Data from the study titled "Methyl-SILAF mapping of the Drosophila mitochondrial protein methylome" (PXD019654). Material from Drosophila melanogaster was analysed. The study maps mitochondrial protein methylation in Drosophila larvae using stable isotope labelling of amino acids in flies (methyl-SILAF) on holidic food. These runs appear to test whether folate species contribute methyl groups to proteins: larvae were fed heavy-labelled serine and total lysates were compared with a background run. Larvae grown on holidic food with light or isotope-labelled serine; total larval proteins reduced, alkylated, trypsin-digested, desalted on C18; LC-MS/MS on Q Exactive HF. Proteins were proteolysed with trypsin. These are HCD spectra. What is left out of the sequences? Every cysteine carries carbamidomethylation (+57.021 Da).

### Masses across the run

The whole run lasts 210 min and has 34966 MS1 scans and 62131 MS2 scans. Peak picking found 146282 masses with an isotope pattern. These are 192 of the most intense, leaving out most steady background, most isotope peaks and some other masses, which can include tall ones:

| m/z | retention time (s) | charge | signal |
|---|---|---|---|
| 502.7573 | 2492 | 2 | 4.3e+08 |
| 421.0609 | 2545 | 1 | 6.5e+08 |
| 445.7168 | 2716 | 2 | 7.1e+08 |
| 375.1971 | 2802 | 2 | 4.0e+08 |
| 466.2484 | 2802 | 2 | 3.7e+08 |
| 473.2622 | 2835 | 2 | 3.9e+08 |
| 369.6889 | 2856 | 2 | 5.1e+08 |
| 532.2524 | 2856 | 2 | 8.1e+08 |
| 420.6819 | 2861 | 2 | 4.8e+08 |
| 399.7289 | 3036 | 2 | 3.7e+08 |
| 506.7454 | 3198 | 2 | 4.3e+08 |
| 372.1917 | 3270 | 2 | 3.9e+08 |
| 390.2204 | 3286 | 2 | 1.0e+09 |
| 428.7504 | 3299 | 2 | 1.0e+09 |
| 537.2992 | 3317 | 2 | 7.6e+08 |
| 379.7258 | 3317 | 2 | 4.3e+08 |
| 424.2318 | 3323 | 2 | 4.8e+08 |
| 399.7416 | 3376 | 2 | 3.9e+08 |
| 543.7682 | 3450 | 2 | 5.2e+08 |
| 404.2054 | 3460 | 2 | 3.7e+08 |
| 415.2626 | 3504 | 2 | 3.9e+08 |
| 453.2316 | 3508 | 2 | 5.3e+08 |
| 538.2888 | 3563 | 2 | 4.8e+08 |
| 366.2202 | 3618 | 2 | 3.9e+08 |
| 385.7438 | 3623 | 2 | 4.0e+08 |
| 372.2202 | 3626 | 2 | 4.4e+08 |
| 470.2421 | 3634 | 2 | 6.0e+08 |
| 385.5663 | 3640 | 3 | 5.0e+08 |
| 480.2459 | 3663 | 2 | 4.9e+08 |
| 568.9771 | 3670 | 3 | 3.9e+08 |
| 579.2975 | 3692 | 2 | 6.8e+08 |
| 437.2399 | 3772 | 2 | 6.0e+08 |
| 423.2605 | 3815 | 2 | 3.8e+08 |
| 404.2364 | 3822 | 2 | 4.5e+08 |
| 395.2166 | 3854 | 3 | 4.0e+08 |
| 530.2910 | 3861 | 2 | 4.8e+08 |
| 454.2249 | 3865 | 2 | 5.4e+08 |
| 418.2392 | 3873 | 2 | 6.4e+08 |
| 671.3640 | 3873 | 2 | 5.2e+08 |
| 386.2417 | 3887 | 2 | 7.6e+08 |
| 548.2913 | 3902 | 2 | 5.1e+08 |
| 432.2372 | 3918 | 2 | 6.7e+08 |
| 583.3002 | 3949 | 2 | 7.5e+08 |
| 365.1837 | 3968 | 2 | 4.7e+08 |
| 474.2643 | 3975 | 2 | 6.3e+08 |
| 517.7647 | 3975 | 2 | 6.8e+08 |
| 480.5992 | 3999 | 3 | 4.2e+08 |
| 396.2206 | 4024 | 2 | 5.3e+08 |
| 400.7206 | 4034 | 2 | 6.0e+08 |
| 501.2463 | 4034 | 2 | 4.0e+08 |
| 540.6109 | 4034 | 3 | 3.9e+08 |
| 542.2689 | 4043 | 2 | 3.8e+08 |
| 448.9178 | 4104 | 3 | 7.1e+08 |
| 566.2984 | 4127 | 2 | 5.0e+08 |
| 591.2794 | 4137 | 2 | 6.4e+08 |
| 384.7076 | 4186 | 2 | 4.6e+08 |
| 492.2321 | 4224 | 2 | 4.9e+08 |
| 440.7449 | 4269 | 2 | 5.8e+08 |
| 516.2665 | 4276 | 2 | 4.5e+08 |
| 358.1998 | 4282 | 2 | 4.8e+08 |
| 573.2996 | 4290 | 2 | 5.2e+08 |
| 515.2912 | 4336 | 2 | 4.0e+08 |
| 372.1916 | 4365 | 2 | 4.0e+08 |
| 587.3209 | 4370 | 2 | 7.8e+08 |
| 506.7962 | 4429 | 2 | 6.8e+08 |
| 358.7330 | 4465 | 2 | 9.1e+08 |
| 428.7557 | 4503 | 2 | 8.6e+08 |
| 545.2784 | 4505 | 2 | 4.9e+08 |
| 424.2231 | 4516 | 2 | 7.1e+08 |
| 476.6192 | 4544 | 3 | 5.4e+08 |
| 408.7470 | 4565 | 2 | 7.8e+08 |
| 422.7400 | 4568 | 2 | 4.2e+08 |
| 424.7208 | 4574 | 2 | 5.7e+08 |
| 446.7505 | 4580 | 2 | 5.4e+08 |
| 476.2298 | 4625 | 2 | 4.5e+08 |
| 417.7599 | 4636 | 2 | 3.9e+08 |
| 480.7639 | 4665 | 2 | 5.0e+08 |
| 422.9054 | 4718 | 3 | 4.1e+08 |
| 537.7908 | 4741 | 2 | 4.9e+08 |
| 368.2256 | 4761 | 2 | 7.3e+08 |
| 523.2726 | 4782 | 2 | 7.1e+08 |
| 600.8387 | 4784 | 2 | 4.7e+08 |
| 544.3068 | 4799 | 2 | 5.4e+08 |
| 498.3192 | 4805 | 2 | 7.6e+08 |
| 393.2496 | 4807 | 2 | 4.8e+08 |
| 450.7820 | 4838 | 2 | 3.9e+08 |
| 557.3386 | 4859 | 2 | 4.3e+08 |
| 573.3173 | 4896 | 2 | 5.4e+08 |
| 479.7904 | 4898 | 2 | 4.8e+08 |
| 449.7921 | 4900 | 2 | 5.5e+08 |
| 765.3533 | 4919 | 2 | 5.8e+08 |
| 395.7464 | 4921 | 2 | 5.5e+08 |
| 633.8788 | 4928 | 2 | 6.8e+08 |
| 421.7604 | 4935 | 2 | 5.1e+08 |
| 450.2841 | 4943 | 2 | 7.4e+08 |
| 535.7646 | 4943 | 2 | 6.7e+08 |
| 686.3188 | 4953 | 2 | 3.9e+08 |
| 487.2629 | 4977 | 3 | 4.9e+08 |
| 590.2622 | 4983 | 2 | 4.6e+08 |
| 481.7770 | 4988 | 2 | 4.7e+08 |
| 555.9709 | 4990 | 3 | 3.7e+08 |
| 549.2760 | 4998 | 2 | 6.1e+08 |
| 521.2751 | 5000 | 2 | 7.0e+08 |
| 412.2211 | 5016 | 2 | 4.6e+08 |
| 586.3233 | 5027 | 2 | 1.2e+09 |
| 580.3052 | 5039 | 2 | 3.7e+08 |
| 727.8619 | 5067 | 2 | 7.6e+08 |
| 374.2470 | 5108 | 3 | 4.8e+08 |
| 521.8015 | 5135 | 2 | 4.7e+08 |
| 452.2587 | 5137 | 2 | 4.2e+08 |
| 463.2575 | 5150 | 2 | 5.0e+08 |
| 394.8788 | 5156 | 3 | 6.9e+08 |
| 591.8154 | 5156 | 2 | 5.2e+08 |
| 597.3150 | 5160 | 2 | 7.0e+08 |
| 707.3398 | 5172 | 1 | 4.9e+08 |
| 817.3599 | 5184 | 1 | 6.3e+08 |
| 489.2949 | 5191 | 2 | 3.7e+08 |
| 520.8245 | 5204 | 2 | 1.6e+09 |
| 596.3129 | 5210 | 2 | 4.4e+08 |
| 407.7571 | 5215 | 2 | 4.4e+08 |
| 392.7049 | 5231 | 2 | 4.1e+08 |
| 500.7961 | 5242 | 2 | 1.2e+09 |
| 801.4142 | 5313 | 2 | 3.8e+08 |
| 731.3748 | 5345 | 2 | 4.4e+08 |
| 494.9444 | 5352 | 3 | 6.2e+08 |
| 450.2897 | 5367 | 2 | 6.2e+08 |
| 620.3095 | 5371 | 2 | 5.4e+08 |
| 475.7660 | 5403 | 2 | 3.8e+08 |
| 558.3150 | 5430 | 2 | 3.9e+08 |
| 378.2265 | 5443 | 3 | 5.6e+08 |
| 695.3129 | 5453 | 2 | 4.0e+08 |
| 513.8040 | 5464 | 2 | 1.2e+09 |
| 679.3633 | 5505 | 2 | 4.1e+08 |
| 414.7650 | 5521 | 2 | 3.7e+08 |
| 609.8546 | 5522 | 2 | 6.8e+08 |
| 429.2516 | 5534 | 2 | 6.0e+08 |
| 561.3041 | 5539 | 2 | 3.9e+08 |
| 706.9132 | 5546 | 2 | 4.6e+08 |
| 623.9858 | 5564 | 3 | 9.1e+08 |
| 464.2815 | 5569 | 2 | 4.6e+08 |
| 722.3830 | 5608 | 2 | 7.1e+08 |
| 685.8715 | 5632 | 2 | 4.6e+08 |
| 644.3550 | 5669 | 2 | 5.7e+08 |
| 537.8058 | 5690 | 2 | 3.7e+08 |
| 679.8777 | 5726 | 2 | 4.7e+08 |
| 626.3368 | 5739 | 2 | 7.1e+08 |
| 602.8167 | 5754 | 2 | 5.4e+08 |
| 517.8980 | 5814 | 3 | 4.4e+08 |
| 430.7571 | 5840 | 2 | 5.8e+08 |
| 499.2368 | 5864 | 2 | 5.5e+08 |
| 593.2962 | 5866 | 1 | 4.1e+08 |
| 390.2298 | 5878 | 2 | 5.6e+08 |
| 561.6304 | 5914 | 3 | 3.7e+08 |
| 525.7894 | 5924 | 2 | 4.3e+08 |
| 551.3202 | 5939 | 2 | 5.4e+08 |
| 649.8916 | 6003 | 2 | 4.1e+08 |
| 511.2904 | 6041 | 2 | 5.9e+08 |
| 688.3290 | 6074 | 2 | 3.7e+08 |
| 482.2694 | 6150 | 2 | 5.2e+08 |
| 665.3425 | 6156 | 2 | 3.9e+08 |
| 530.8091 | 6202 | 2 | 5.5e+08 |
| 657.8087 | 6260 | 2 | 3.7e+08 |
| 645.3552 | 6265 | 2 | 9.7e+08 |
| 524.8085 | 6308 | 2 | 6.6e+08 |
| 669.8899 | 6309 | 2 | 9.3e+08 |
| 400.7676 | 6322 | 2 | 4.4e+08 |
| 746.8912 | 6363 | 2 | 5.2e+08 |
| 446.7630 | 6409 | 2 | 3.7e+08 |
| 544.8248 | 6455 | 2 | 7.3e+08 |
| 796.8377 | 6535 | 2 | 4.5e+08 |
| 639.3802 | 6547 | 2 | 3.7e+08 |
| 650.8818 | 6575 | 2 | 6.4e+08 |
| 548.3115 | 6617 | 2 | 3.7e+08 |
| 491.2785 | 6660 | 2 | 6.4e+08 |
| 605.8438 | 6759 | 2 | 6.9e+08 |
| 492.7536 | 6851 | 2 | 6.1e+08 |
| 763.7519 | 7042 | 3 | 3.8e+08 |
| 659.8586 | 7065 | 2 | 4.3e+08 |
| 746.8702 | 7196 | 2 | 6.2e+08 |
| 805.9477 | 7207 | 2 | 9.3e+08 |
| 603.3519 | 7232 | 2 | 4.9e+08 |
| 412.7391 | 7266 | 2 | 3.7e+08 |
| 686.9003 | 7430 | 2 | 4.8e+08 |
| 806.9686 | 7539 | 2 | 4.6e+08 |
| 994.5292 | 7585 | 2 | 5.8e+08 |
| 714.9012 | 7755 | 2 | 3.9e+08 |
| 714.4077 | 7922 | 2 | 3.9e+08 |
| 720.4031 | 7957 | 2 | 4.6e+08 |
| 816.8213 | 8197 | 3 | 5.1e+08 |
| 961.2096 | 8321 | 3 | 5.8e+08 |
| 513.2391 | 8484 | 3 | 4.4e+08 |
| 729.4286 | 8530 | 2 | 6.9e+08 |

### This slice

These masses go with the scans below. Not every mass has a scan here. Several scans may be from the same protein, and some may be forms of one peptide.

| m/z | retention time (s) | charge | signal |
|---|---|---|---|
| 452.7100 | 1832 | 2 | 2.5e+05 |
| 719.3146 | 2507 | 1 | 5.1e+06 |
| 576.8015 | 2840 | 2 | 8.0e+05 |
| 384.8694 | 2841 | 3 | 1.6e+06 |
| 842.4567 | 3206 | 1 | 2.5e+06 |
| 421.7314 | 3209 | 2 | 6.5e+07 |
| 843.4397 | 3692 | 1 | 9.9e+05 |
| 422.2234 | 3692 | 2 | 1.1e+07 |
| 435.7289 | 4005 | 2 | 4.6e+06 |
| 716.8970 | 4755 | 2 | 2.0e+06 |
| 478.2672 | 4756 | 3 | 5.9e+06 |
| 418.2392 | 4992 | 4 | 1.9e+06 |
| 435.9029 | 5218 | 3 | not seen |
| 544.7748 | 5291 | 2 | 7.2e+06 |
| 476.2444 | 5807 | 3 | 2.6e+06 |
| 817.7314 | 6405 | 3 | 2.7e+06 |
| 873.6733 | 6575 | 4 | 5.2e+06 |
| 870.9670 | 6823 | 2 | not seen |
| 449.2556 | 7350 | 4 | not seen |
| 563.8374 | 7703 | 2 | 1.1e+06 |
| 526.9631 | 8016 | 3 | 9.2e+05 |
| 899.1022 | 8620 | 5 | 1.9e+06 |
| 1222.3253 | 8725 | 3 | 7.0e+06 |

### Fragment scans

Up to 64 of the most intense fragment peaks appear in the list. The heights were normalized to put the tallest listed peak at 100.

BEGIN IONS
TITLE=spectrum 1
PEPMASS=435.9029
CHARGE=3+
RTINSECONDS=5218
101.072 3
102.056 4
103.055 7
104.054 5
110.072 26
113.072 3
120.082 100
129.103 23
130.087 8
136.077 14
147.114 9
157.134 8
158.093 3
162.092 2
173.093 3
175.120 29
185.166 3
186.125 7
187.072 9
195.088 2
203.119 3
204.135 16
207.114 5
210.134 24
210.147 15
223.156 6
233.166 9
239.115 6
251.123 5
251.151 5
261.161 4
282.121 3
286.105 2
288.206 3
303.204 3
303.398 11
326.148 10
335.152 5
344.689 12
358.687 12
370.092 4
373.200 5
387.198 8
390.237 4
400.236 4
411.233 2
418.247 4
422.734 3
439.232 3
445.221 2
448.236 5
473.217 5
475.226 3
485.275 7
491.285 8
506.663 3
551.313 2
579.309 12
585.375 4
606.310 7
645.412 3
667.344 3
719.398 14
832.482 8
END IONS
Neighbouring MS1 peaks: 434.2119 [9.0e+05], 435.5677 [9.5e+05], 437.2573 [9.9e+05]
Shortlist:
  FSTHILDTSVGK at M+1	high, 99%
From: 5-hydroxyisourate hydrolase (anon-AE003828.1, A1Z8C9)
Annotated peaks:
y1: 147.114
y2: 204.135
y3: 303.204
y4: 390.237
y5: 491.285
y6: 606.310
y7: 719.398
y8: 832.482
y9^2: 485.275
y11^2: 579.309
b4: 473.217
y1-18: 129.103
y1-17: 130.087
y2-18: 186.125
a2: 207.114
a4: 445.221
internal HI-28: 223.156
internal TH: 239.115
internal HI: 251.151
internal STH: 326.148
internal STHI: 439.232
immonium H: 110.072
immonium F: 120.082

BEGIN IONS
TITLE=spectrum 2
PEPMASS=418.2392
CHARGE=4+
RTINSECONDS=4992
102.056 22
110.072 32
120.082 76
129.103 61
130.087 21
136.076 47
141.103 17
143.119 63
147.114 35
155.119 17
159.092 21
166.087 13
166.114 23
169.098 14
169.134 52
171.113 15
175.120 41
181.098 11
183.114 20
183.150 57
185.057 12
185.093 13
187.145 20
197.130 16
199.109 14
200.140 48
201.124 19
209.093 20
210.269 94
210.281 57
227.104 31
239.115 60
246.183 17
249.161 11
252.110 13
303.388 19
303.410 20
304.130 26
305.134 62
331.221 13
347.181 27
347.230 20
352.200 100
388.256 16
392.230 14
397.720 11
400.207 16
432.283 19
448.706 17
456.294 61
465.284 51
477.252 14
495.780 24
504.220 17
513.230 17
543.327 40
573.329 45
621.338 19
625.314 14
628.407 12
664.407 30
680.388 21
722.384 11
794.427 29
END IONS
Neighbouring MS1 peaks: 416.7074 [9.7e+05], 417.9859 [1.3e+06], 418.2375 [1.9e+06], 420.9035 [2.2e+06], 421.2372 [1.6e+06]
Shortlist:
  THLLVDPVNHSPALR at M+1	high, 99%
From: Ragulator complex protein LAMTOR1 (Lamtor1, Q9VW73)
Annotated peaks:
y1: 175.120
y4: 456.294
y5: 543.327
y6: 680.388
y7: 794.427
y7^2: 397.720
y9^2: 495.780
b2: 239.115
b3: 352.200
b4: 465.284
immonium H: 110.072

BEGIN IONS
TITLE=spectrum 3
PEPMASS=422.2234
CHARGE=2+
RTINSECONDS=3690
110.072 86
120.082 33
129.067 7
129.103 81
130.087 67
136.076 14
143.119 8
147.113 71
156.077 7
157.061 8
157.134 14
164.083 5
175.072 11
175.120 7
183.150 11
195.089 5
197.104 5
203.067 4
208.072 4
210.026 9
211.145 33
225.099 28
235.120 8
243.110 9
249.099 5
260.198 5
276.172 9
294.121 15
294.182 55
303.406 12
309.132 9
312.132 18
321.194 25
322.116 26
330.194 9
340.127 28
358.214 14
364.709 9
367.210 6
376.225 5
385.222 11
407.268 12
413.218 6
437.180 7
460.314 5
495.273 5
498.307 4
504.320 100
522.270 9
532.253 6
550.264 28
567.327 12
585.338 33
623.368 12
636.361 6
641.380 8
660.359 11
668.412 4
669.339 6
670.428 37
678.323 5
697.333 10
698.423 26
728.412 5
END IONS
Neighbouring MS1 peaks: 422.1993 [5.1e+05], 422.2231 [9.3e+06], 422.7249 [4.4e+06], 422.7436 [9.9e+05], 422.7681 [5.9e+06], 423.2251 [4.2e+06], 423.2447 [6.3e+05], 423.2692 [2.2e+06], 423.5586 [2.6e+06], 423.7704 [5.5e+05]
Shortlist:
  N(+0.98)SHPLFK	high, 99%
From: Cytochrome b (mt:Cyt-b, P18935)
Annotated peaks:
y1: 147.113
y2: 294.182
y3: 407.268
y4: 504.320
y5: 641.380
y5^2: 321.194
y6: 728.412
y6^2: 364.709
b2: 203.067
b3: 340.127
b4: 437.180
b5: 550.264
b6: 697.333
y1-18: 129.103
y1-17: 130.087
y2-18: 276.172
b3-18: 322.116
b5-18: 532.253
a2: 175.072
a3: 312.132
a5: 522.270
a6: 669.339
precursor-18^2: 413.218
internal PL-28: 183.150
internal SH-28: 197.104
internal PL: 211.145
internal SH: 225.099
internal HP: 235.120
internal PLF: 358.214
internal HPLF: 495.273
immonium H: 110.072
immonium F: 120.082

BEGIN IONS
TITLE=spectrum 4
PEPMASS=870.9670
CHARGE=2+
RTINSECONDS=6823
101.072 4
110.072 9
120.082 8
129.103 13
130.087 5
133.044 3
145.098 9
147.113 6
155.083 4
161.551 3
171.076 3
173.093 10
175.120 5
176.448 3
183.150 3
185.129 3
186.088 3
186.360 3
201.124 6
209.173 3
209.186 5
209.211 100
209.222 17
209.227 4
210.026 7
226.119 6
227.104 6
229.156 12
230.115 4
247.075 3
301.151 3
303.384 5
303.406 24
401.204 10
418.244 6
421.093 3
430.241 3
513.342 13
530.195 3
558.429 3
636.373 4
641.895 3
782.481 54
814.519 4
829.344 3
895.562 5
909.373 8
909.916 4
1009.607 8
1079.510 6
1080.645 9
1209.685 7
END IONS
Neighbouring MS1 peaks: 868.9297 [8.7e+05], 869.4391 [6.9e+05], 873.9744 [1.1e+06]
Shortlist:
  TALDMEANIPATPLGVK	high, 99%
From: Bifunctional methylenetetrahydrofolate dehydrogenase/cyclohydrolase, mitochondrial (Nmdmc, Q04448)
Annotated peaks:
y1: 147.113
y5: 513.342
y8: 782.481
y9: 895.562
y10: 1009.607
y11: 1080.645
y12: 1209.685
b2: 173.093
b4: 401.204
y1-18: 129.103
y1-17: 130.087
y2-17: 229.156
b2-18: 155.083
b8-17: 829.344
a2: 145.098

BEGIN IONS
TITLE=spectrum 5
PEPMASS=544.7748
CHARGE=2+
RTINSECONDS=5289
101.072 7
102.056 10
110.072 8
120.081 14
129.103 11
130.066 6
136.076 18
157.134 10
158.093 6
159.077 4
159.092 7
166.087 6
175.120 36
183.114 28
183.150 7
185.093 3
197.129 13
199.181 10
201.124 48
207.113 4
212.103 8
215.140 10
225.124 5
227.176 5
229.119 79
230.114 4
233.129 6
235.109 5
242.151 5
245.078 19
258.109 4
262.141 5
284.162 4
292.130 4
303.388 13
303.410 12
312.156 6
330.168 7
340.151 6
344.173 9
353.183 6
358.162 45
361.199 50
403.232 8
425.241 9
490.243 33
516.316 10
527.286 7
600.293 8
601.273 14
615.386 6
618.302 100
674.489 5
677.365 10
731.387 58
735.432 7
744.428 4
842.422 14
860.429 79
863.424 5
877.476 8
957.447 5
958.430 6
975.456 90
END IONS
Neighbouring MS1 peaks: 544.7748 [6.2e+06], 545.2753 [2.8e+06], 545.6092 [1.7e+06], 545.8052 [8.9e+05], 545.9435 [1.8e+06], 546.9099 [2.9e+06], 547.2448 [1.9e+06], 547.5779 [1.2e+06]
Shortlist:
  LDEIQEWR	high, 99%
From: 5-hydroxyisourate hydrolase (anon-AE003828.1, A1Z8C9)
Annotated peaks:
y1: 175.120
y2: 361.199
y3: 490.243
y4: 618.302
y5: 731.387
y6: 860.429
y7: 975.456
b2: 229.119
b3: 358.162
y1-17: 158.093
y2-17: 344.173
y4-18: 600.293
y4-17: 601.273
y6-18: 842.422
y7-18: 957.447
y7-17: 958.430
b3-18: 340.151
a2: 201.124
a3: 330.168
internal QE-28: 230.114
internal IQ: 242.151
internal DE: 245.078
internal QE: 258.109
immonium Q: 101.072
immonium E: 102.056
immonium W: 159.092

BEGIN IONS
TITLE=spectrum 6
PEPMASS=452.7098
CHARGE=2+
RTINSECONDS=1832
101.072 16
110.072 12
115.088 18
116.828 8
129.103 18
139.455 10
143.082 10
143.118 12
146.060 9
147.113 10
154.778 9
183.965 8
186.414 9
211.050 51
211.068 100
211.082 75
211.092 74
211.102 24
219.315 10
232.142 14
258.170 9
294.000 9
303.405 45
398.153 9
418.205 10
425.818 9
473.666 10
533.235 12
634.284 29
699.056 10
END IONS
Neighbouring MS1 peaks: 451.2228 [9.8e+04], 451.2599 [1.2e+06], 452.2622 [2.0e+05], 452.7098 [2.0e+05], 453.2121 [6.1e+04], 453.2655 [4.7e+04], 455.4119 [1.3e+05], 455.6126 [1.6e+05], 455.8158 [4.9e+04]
Shortlist:
  AAQTDADGR	fairly high, 90%
From: 5-hydroxyisourate hydrolase (anon-AE003828.1, A1Z8C9)
Annotated peaks:
y2: 232.142
y4: 418.205
y5: 533.235
y6: 634.284
b2: 143.082
a2: 115.088
immonium Q: 101.072

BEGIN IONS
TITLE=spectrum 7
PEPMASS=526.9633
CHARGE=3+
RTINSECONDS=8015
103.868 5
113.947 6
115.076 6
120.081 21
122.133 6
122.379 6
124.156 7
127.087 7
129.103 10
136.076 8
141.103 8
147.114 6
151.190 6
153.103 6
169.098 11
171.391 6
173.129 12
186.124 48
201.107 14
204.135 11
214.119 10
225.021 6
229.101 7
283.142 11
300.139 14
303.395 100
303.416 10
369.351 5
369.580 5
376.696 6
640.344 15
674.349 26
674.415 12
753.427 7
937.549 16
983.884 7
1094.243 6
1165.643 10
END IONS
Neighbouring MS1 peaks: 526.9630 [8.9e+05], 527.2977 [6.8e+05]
Shortlist:
  NVSLPMAILLHADGK	high, 99%
From: Bifunctional methylenetetrahydrofolate dehydrogenase/cyclohydrolase, mitochondrial (Nmdmc, Q04448)
Annotated peaks:
y1: 147.114
y2: 204.135
y6: 640.344
y7: 753.427
y9: 937.549
y11: 1165.643
b2: 214.119
y1-18: 129.103
b3-18: 283.142
a2: 186.124
internal PMA: 300.139

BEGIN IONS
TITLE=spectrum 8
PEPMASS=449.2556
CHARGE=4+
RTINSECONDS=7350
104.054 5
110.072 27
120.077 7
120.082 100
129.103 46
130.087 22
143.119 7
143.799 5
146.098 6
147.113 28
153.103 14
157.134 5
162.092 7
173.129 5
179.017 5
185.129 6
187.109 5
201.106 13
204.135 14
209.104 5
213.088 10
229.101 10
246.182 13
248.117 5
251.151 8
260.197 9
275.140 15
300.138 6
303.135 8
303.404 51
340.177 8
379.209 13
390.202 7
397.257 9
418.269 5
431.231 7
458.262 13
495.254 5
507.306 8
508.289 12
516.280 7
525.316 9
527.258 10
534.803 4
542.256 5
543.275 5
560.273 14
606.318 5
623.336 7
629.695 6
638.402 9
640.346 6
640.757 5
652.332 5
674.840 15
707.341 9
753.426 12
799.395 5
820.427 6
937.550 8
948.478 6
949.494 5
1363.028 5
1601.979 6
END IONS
Relative to scan 7, this peptide measures about 215.13 Da heavier. Shared peaks include scan 7's y1, y2, y6, y7 and y9.
Shortlist:
  SKNVSLPMAILLHADGK	high, 99%
From: Bifunctional methylenetetrahydrofolate dehydrogenase/cyclohydrolase, mitochondrial (Nmdmc, Q04448)
Annotated peaks:
y1: 147.113
y2: 204.135
y4: 390.202
y5: 527.258
y6: 640.346
y7: 753.426
y9: 937.550
y10^2: 534.803
b5: 516.280
y1-18: 129.103
y1-17: 130.087
y2-17: 187.109
internal PMA: 300.138
immonium M: 104.054
immonium H: 110.072

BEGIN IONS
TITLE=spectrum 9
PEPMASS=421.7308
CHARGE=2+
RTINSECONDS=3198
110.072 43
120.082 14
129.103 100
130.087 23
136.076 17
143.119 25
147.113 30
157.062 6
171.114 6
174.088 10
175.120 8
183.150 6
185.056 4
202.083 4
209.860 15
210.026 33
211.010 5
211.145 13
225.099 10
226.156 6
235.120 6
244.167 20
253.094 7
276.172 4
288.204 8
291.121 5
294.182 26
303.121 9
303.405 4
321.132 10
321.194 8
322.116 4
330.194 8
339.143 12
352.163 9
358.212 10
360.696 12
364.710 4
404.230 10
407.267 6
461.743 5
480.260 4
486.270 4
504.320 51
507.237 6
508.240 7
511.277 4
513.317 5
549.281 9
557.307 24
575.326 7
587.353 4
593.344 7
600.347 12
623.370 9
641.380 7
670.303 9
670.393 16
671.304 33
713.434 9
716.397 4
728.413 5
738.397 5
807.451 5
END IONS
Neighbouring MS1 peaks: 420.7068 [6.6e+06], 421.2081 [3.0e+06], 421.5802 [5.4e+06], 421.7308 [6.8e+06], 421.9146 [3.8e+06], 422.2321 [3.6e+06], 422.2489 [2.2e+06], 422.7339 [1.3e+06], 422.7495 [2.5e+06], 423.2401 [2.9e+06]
Relative to scan 3, the neutral mass is about 0.99 Da lighter. Shared peaks include scan 3's y1, y2, y3, y4, y5, y5^2, y6 and y6^2. Shifted by that mass: that scan's b2 to 202.083, b3 to 339.143, b5 to 549.281.
Shortlist:
  NSHPLFK	high, 99%
From: Cytochrome b (mt:Cyt-b, P18935)
Annotated peaks:
y1: 147.113
y2: 294.182
y3: 407.267
y4: 504.320
y5: 641.380
y5^2: 321.194
y6: 728.413
y6^2: 364.710
b2: 202.083
b3: 339.143
b5: 549.281
y1-18: 129.103
y1-17: 130.087
y2-18: 276.172
b2-17: 185.056
b3-18: 321.132
b3-17: 322.116
a2: 174.088
internal PLF: 358.212
immonium H: 110.072
immonium F: 120.082

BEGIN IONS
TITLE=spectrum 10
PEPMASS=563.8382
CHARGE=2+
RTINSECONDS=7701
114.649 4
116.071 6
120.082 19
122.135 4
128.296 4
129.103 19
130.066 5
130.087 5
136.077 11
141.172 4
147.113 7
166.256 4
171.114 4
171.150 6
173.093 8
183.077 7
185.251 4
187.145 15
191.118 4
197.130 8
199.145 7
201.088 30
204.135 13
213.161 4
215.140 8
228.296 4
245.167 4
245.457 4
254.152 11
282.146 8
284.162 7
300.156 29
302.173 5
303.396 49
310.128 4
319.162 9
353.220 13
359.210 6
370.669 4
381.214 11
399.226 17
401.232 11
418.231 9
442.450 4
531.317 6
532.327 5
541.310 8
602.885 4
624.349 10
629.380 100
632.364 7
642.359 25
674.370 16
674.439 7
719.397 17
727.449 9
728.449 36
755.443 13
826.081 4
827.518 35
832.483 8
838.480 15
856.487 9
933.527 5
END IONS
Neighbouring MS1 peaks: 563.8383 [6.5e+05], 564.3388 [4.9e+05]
Shortlist:
  EAVVVPFRIP	high, 99%
From: Ragulator complex protein LAMTOR1 (Lamtor1, Q9VW73)
Annotated peaks:
y1: 116.071
y4: 532.327
y5: 629.380
y6: 728.449
y7: 827.518
b2: 201.088
b3: 300.156
b4: 399.226
b2-18: 183.077
b3-18: 282.146
b4-18: 381.214
a2: 173.093
internal AV: 171.114
internal VV-28: 171.150
internal VP: 197.130
internal VV: 199.145
internal PFR: 401.232
immonium F: 120.082
Probably mixed in: LRDGVTLTLSTLVDGK (3+), giving y1 147.113, y2 204.135, y3 319.162, y4 418.231, y5 531.317, b5 541.310, y6 632.364, b6 642.359, y7 719.397, b7 755.443, y8 832.483, y9 933.527

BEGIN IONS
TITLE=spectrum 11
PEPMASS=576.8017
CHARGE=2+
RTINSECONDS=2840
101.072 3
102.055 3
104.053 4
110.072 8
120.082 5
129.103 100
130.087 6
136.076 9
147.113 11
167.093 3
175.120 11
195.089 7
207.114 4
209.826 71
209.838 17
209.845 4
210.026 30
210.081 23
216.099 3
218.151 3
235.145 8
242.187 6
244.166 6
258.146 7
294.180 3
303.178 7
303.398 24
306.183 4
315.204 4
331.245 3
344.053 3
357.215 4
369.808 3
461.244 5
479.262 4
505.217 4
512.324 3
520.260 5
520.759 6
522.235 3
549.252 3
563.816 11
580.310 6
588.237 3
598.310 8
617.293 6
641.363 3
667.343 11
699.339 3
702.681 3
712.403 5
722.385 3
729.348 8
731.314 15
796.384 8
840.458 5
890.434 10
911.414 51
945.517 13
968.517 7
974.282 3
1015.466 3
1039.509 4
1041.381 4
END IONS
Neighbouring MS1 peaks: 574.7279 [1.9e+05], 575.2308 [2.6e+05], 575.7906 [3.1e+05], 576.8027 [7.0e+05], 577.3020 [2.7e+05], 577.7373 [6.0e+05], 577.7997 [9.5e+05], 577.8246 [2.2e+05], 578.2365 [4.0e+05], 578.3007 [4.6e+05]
Shortlist:
  IKDESTGQFK	high, 99%
From: Bifunctional methylenetetrahydrofolate dehydrogenase/cyclohydrolase, mitochondrial (Nmdmc, Q04448)
Annotated peaks:
y1: 147.113
y2: 294.180
y4: 479.262
y5: 580.310
y6: 667.343
y7: 796.384
y8: 911.414
y9: 1039.509
y9^2: 520.260
b2: 242.187
b3: 357.215
y1-18: 129.103
y1-17: 130.087
immonium Q: 101.072
immonium E: 102.055
immonium F: 120.082
y9^2 isotope: 520.759

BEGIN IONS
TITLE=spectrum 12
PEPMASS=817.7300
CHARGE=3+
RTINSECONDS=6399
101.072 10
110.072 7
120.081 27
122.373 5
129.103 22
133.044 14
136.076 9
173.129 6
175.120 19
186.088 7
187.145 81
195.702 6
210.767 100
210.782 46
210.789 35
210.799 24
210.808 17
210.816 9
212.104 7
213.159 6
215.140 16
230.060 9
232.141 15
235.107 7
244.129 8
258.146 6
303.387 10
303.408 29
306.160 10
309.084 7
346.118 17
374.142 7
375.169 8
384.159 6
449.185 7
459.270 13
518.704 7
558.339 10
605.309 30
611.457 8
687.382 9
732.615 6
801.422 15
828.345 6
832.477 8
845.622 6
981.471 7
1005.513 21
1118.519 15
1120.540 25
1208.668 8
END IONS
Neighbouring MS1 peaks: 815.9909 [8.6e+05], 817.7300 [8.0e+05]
Shortlist:
  TICNAVDVDKDVDGFNEVNIGR at M+1	high, 99%
From: Bifunctional methylenetetrahydrofolate dehydrogenase/cyclohydrolase, mitochondrial (Nmdmc, Q04448)
Annotated peaks:
y1: 175.120
y2: 232.141
y4: 459.270
y5: 558.339
y6: 687.382
y7: 801.422
y9: 1005.513
y10: 1120.540
y18^2: 981.471
y20^2: 1118.519
b2: 215.140
b3: 375.169
a2: 187.145
internal CNA: 346.118
immonium F: 120.081
immonium C(cam): 133.044

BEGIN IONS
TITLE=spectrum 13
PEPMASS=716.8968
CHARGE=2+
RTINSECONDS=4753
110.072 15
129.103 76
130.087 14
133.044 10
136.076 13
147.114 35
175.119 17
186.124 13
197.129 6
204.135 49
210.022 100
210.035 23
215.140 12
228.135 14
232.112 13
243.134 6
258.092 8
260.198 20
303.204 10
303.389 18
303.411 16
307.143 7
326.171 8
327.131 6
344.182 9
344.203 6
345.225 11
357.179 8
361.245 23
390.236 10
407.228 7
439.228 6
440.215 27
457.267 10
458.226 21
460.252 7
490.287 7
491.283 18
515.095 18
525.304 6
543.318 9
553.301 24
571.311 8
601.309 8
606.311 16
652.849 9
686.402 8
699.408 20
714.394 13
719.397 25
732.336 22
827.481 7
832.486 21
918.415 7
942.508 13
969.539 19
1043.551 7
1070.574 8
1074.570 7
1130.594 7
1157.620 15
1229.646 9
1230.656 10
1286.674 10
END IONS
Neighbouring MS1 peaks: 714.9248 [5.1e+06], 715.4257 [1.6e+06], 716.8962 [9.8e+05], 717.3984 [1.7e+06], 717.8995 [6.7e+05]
Shortlist:
  KFSTHILDTSVGK	high, 99%
From: 5-hydroxyisourate hydrolase (anon-AE003828.1, A1Z8C9)
Annotated peaks:
y1: 147.114
y2: 204.135
y3: 303.204
y4: 390.236
y5: 491.283
y6: 606.311
y7: 719.397
y8: 832.486
y9: 969.539
y10: 1070.574
y11: 1157.620
y12^2: 652.849
b5: 601.309
b6: 714.394
b7: 827.481
b8: 942.508
b9: 1043.551
b10: 1130.594
b11: 1229.646
b12: 1286.674
y1-18: 129.103
y1-17: 130.087
y2-18: 186.124
a6: 686.402
internal STHI: 439.228
immonium H: 110.072
b11 isotope: 1230.656

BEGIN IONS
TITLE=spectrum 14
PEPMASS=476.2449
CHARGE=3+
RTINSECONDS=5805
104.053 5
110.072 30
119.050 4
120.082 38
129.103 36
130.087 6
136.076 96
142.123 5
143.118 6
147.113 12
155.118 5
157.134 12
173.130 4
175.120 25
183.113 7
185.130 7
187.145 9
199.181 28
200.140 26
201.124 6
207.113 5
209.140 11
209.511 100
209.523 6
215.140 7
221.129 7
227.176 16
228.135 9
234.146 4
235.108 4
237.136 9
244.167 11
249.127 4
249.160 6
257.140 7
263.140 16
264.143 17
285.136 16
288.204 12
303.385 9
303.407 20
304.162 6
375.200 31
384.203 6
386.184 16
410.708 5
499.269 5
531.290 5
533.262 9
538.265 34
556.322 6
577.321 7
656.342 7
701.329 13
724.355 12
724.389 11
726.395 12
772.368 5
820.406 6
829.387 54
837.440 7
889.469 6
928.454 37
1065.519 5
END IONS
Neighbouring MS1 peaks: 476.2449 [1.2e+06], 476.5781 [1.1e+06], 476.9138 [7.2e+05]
Shortlist:
  LTFHVGAYYAER	high, 99%
From: 5-hydroxyisourate hydrolase (anon-AE003828.1, A1Z8C9)
Annotated peaks:
y1: 175.120
y2: 304.162
y3: 375.200
y4: 538.265
y5: 701.329
y6: 772.368
y7: 829.387
y8: 928.454
y9: 1065.519
y9^2: 533.262
b2: 215.140
b4: 499.269
b7: 726.395
b8: 889.469
a2: 187.145
internal AY-28: 207.113
internal HV-28: 209.140
internal TF-28: 221.129
internal VGA: 228.135
internal AY: 235.108
internal HV: 237.136
internal TF: 249.127
internal FH-28: 257.140
internal FH: 285.136
internal FHV: 384.203
internal TFH: 386.184
immonium H: 110.072
immonium F: 120.082
immonium Y: 136.076

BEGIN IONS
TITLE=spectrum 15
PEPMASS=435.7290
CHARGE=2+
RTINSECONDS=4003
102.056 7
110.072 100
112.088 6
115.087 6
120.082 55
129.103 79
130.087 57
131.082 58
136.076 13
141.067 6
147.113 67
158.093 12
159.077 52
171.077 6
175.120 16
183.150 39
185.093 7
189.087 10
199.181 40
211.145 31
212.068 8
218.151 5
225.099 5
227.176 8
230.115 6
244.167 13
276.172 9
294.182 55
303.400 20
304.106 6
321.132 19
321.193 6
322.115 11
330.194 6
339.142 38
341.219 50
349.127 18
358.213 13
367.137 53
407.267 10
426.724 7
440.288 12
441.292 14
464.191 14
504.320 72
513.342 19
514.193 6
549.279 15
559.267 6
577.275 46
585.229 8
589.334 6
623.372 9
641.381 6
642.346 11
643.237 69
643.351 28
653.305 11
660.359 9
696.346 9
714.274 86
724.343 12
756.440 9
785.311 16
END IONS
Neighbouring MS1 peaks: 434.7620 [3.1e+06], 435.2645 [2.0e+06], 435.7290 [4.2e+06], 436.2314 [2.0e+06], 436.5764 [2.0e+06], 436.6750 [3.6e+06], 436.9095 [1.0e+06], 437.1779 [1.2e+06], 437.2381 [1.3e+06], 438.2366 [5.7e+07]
Against scan 9, the neutral mass is about 28.00 Da heavier. The peaks in common include that scan's y1, y2, y3, y4, y5 and y5^2. Shifted by that mass: scan 9's b3 to 367.137, b5 to 577.275.
Shortlist:
  (+27.99)-NSHPLFK	medium, 80%
  NS(+27.99)HPLFK	very low, 5%
The fragments leave the site open.
From: Cytochrome b (mt:Cyt-b, P18935)
Annotated peaks (first sequence):
y1: 147.113
y2: 294.182
y3: 407.267
y4: 504.320
y5: 641.381
y5^2: 321.193
b3: 367.137
b4: 464.191
b5: 577.275
b6: 724.343
y1-18: 129.103
y1-17: 130.087
y2-18: 276.172
b2-18: 212.068
b3-18: 349.127
b5-18: 559.267
a3: 339.142
a5: 549.279
a6: 696.346
precursor-18^2: 426.724
internal PL-28: 183.150
internal PL: 211.145
internal SH: 225.099
internal PLF: 358.213
immonium H: 110.072
immonium F: 120.082

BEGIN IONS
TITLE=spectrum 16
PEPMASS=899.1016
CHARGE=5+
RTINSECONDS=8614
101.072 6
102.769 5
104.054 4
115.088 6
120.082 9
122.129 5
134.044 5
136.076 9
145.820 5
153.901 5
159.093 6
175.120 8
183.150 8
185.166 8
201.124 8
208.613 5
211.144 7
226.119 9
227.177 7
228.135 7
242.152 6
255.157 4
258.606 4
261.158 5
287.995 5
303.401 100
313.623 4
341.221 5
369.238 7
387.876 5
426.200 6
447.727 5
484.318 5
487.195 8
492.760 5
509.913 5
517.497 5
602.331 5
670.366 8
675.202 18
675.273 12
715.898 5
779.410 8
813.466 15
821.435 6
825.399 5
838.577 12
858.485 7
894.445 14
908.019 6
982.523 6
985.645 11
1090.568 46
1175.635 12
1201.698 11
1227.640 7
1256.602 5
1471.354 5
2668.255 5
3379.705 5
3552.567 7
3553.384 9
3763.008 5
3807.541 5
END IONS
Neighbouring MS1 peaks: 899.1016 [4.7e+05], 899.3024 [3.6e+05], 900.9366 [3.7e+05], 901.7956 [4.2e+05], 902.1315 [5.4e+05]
Shortlist:
  RLPASTTQEELLQLIADLNKDPQVTGILVQLPVPEHINER at M+3	fairly high, 85%
From: Bifunctional methylenetetrahydrofolate dehydrogenase/cyclohydrolase, mitochondrial (Nmdmc, Q04448)
Annotated peaks:
y1: 175.120
y7: 894.445
y7^2: 447.727
y9: 1090.568
y10^2: 602.331
y12^2: 715.898
y16^2: 908.019
b9^2: 492.760
b12^2: 670.366
b21^2: 1175.635
internal LVQ: 341.221
immonium Q: 101.072

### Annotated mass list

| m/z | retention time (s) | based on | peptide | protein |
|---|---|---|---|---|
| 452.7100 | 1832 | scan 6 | AAQTDADGR | 5-hydroxyisourate hydrolase (A1Z8C9) |
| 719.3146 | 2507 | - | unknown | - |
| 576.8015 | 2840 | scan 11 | IKDESTGQFK | Nmdmc |
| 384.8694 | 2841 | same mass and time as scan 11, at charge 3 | IKDESTGQFK | Nmdmc |
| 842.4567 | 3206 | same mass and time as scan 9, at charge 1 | NSHPLFK | mt:Cyt-b |
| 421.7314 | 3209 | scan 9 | NSHPLFK | mt:Cyt-b |
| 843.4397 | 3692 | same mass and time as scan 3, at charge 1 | N(+0.98)SHPLFK | mt:Cyt-b |
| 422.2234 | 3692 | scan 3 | N(+0.98)SHPLFK | mt:Cyt-b |
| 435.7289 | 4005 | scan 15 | (+27.99)-NSHPLFK (site uncertain) | mt:Cyt-b |
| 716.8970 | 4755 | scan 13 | KFSTHILDTSVGK | 5-hydroxyisourate hydrolase (A1Z8C9) |
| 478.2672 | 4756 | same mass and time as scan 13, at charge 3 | KFSTHILDTSVGK | 5-hydroxyisourate hydrolase (A1Z8C9) |
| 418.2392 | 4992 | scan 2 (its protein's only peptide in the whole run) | THLLVDPVNHSPALR at M+1 | Lamtor1 (rests on one peptide) |
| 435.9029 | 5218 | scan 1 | FSTHILDTSVGK at M+1 | 5-hydroxyisourate hydrolase (A1Z8C9) |
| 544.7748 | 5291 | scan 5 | LDEIQEWR | 5-hydroxyisourate hydrolase (A1Z8C9) |
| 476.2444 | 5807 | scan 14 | LTFHVGAYYAER | 5-hydroxyisourate hydrolase (A1Z8C9) |
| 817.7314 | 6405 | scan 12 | TICNAVDVDKDVDGFNEVNIGR at M+1 | Nmdmc |
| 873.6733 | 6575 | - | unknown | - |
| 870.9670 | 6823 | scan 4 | TALDMEANIPATPLGVK | Nmdmc |
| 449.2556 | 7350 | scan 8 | SKNVSLPMAILLHADGK | Nmdmc |
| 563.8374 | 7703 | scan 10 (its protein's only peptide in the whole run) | EAVVVPFRIP | Lamtor1 (rests on one peptide) |
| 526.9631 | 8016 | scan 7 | NVSLPMAILLHADGK | Nmdmc |
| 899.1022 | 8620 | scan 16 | RLPASTTQEELLQLIADLNKDPQVTGILVQLPVPEHINER at M+3 | Nmdmc |
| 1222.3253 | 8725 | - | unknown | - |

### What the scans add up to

- Scans 1, 5, 6, 13 and 14: 5 peptides of 5-hydroxyisourate hydrolase (anon-AE003828.1, A1Z8C9). These scans cover residues 5-17, 29-36, 40-48 and 64-75 of its 113 residues.
- Scans 2 and 10: 2 peptides of Ragulator complex protein LAMTOR1 (Lamtor1, Q9VW73). These scans cover residues 35-49 and 171-180 of its 180 residues.
- Scans 4, 7, 8, 11, 12 and 16: 6 peptides of Bifunctional methylenetetrahydrofolate dehydrogenase/cyclohydrolase, mitochondrial (Nmdmc, Q04448). These scans cover residues 74-152, 173-189 and 250-259 of its 309 residues.